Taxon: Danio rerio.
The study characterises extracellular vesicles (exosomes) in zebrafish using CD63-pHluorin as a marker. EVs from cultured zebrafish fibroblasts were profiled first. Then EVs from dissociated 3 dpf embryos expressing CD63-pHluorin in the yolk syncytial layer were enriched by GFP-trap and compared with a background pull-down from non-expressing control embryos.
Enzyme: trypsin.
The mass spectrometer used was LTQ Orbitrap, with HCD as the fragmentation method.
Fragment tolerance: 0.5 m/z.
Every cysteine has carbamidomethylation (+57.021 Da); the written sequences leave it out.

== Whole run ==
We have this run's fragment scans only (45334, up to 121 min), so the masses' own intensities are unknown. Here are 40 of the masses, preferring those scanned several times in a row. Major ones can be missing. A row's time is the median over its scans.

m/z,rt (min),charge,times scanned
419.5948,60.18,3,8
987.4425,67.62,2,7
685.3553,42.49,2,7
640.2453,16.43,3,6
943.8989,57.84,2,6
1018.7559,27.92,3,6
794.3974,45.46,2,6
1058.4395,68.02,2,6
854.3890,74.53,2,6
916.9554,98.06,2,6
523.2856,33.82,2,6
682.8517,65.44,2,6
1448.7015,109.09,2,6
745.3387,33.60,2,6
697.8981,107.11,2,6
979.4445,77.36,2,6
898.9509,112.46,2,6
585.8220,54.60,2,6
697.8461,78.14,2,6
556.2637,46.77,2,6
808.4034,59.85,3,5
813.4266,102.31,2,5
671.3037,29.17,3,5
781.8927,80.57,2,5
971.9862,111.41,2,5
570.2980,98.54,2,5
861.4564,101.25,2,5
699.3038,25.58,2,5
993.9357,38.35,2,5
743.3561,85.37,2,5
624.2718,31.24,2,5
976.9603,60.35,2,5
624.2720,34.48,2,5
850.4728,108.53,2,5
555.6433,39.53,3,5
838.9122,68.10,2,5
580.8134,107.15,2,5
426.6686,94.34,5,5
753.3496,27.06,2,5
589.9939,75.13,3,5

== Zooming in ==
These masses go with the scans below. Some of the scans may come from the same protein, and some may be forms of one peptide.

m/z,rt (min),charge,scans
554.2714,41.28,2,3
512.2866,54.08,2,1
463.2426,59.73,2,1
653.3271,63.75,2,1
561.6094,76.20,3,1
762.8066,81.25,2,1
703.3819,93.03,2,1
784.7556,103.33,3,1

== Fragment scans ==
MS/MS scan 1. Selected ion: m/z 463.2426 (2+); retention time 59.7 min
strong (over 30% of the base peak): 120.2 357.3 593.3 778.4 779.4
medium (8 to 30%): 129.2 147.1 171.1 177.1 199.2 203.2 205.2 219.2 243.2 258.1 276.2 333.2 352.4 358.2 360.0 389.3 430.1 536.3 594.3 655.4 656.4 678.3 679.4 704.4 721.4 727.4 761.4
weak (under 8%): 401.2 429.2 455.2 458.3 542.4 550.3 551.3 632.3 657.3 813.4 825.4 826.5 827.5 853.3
Peak annotations: 778.4 is y7; 593.3 is y5; 205.2 is b2; 147.1 is y1; 177.1 is a2; 704.4 is y6-NH3; 276.2 is y2; 389.3 is y3; 721.4 is y6; 258.1 is y2-H2O; 594.3 is y5 isotope; 761.4 is b7-H2O or y7-NH3; 129.2 is y1-H2O; 333.2 is b3; 536.3 is y4; 632.3 is b6-H2O
Sequence: FGQGFLEK, near certain
From: Uncharacterized protein wu:fc22b06 (wu:fc22b06, A0AC58IHX6)

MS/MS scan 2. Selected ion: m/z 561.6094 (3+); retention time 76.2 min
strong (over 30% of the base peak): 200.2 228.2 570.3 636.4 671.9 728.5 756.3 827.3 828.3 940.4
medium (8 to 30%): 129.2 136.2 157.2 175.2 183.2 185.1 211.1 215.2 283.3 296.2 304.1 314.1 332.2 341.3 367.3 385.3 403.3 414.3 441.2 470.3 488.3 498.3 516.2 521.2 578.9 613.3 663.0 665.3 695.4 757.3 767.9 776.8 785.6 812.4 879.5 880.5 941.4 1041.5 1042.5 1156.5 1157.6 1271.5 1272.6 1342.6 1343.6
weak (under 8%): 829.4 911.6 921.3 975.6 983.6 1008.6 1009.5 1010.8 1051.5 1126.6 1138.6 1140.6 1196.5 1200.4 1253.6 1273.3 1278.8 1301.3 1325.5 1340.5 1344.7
Peak annotations: 228.2 is b2; 827.3 is y6; 756.3 is y5; 671.9 is y11 2+; 728.5 is y12 2+; 570.3 is y4; 200.2 is a2; 636.4 is y10 2+; 828.3 is y6 isotope; 940.4 is y7; 578.9 is y9 2+; 441.2 is y3; 414.3 is y6 2+; 1271.5 is y10; 211.1 is b2-NH3; 757.3 is y5 isotope; 1041.5 is y8; 1342.6 is y11; 175.2 is y1; 1272.6 is y10 isotope; 785.6 is y13 2+; 521.2 is y8 2+; 941.4 is y7 isotope; 663.0 is y11-H2O 2+; 1343.6 is y11 isotope; 341.3 is b3; 304.1 is y2; 1042.5 is y8 isotope; 1156.5 is y9; 1138.6 is y9-H2O
Sequence: INLADDTLAWEHER, near certain
From: BOS complex subunit ncln (ncln, Q6NZ07)

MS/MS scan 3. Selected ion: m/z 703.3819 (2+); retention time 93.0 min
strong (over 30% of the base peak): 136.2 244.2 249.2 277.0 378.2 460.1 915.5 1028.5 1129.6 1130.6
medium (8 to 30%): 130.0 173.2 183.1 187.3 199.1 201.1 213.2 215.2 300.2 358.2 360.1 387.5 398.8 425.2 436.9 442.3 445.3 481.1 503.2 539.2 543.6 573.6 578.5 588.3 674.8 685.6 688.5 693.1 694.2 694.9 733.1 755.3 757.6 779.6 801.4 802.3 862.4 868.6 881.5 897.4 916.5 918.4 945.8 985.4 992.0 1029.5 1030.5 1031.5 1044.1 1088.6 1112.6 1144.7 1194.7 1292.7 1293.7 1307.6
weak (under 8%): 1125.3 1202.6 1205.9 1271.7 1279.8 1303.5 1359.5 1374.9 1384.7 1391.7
Peak annotations: 1129.6 is y10; 915.5 is y8; 136.2 is immonium Y; 249.2 is a2; 1028.5 is y9; 277.0 is b2; 1130.6 is y10 isotope; 378.2 is b3; 460.1 is y4; 244.2 is y2; 688.5 is y6; 801.4 is y7; 1029.5 is y9 isotope; 442.3 is y4-H2O; 130.0 is y1-NH3; 360.1 is b3-H2O; 897.4 is y8-H2O; 588.3 is b5-NH3; 1292.7 is y11; 916.5 is y8 isotope; 802.3 is y7 isotope; 1112.6 is y10-NH3
Sequence: IYTLNLLDSEPK, near certain
From: Paraoxonase (pon1, Q66JN5)

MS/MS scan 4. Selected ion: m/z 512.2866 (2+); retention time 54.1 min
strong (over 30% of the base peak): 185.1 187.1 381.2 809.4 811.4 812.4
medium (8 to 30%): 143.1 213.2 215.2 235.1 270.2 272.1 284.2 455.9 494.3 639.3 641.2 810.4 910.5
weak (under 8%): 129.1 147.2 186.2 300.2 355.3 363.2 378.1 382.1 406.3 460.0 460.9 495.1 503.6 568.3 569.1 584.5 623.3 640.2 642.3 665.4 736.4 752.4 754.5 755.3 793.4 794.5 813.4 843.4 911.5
Peak annotations: 811.4 is y7; 185.1 is a2; 812.4 is y7 isotope; 381.2 is y3; 213.2 is b2; 641.2 is y5; 270.2 is b3; 455.9 is y8 2+; 494.3 is b5-H2O; 910.5 is y8; 284.2 is y2; 363.2 is y3-H2O; 406.3 is y7 2+; 382.1 is y3 isotope; 129.1 is y1-H2O; 623.3 is y5-H2O; 793.4 is y7-H2O; 911.5 is y8 isotope; 147.2 is y1; 642.3 is y5 isotope; 355.3 is a4; 754.5 is y6; 495.1 is b5-H2O isotope; 755.3 is y6 isotope; 736.4 is y6-H2O
Sequence: LVGIEMPHK, near certain
From: Uncharacterized protein wu:fc22b06 (wu:fc22b06, A0AC58IHX6)

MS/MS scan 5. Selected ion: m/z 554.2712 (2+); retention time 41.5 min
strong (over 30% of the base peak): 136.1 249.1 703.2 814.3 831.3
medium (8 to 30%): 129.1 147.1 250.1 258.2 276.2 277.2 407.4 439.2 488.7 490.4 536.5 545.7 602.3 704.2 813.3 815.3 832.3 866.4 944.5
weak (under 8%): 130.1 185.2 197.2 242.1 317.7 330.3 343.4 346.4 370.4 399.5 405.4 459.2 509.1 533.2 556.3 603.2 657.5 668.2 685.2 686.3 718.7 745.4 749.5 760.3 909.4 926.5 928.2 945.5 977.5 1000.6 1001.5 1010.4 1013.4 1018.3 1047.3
Peak annotations: 249.1 is a2; 831.3 is y6; 703.2 is y5; 814.3 is y6-NH3 or b6-H2O; 813.3 is y6-H2O; 407.4 is y6-H2O 2+; 944.5 is y7; 277.2 is b2; 439.2 is y3; 147.1 is y1; 276.2 is y2; 602.3 is y4; 704.2 is y5 isotope; 258.2 is y2-H2O; 129.1 is y1-H2O; 686.3 is y5-NH3; 945.5 is y7 isotope; 603.2 is y4 isotope; 926.5 is y7-H2O
Sequence: YLQTYYEK, near certain
From: Uncharacterized protein wu:fc22b06 (wu:fc22b06, A0AC58IHX6)

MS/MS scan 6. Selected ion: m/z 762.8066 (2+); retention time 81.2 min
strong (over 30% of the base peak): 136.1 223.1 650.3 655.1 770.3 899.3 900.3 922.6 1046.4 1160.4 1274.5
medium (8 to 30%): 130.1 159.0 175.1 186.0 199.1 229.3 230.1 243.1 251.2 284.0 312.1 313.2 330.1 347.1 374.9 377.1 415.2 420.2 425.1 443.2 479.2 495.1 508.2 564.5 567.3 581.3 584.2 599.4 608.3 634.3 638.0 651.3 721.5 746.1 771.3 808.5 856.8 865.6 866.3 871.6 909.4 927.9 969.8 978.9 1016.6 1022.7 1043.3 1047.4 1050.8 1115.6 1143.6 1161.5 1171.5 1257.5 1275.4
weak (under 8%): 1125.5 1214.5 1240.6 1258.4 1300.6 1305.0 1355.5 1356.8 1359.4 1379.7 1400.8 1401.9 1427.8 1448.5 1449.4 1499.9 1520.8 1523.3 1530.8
Peak annotations: 223.1 is a2; 899.3 is y7; 1046.4 is y8; 770.3 is y6; 1274.5 is y10; 1160.4 is y9; 136.1 is immonium Y; 900.3 is y7 isotope; 377.1 is y3; 1047.4 is y8 isotope; 1275.4 is y10 isotope; 175.1 is y1; 508.2 is y4; 251.2 is b2; 1161.5 is y9 isotope; 1257.5 is y10-NH3; 638.0 is y10 2+; 771.3 is y6 isotope; 347.1 is b3-H2O; 479.2 is b4; 1258.4 is y10-NH3 isotope
Sequence: SYNNFEDFMSDR, near certain
From: Tetraspanin-36 (tspan36, Q6NWG0)

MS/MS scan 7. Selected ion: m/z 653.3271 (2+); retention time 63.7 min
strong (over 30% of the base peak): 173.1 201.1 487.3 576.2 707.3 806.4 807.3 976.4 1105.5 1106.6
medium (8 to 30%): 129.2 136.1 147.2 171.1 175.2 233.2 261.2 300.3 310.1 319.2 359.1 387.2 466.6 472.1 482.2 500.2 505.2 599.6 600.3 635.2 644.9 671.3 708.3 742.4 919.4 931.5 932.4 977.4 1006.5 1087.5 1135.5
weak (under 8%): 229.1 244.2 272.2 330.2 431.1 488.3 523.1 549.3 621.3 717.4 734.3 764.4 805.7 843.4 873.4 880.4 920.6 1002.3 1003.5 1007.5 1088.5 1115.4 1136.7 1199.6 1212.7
Peak annotations: 806.4 is y8; 173.1 is a2; 1105.5 is y11; 707.3 is y7; 976.4 is y10; 201.1 is b2; 576.2 is y6; 1106.6 is y11 isotope; 807.3 is y8 isotope; 319.2 is y3; 977.4 is y10 isotope; 387.2 is b4; 505.2 is y5; 919.4 is y9; 482.2 is b5-H2O; 708.3 is y7 isotope; 175.2 is y1; 359.1 is a4; 500.2 is b5; 1087.5 is y11-H2O; 330.2 is b3; 244.2 is y2-H2O; 920.6 is y9 isotope
Sequence: TVEGIVMAADGSR, near certain
From: Uncharacterized protein wu:fc22b06 (wu:fc22b06, A0AC58IHX6)

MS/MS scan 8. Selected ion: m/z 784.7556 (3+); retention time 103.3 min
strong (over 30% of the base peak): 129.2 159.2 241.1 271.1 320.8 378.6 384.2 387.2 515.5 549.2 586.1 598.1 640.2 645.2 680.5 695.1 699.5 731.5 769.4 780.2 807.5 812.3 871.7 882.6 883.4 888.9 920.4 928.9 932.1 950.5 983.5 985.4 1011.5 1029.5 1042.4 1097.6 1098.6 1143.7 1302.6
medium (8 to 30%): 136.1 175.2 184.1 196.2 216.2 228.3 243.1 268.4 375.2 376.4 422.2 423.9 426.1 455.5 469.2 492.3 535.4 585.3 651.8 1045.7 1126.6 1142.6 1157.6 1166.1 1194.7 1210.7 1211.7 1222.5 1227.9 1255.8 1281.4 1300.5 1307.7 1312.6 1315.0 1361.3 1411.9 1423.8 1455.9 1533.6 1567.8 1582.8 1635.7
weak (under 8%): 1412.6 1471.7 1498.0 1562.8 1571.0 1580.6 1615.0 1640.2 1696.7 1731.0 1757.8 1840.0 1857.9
Peak annotations: 928.9 is y16 2+; 985.4 is y17 2+; 1097.6 is y9; 1098.6 is y9 isotope; 769.4 is y6; 640.2 is y5; 384.2 is b4; 882.6 is y7; 271.1 is b3; 983.5 is y8; 320.8 is y5 2+; 515.5 is b10 2+; 695.1 is y18 3+; 883.4 is y7 isotope; 1029.5 is b10; 492.3 is y8 2+; 375.2 is y3; 243.1 is a3; 1142.6 is b11; 136.1 is b3 2+; 1210.7 is y10; 175.2 is y1; 1255.8 is b12; 1498.0 is y13
Sequence: AAQLLDKDSSIINTLEHQLSR, near certain
From: BOS complex subunit ncln (ncln, Q6NZ07)

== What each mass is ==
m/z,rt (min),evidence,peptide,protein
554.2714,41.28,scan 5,YLQTYYEK,wu:fc22b06
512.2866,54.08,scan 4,LVGIEMPHK,wu:fc22b06
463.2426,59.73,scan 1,FGQGFLEK,wu:fc22b06
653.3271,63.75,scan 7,TVEGIVMAADGSR,wu:fc22b06
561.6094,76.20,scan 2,INLADDTLAWEHER,ncln
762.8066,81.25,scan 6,SYNNFEDFMSDR,tspan36
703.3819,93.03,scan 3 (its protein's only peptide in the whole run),IYTLNLLDSEPK,pon1 (rests on one peptide)
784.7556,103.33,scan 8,AAQLLDKDSSIINTLEHQLSR,ncln

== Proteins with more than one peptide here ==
- Scans 1, 4, 5 and 7: 4 peptides of Uncharacterized protein wu:fc22b06 (wu:fc22b06, A0AC58IHX6). These scans cover residues 549-561, 569-585 and 754-761 of its 882 residues.
- Scans 2 and 8: 2 peptides of BOS complex subunit ncln (ncln, Q6NZ07). These scans cover residues 354-367 and 473-493 of its 572 residues.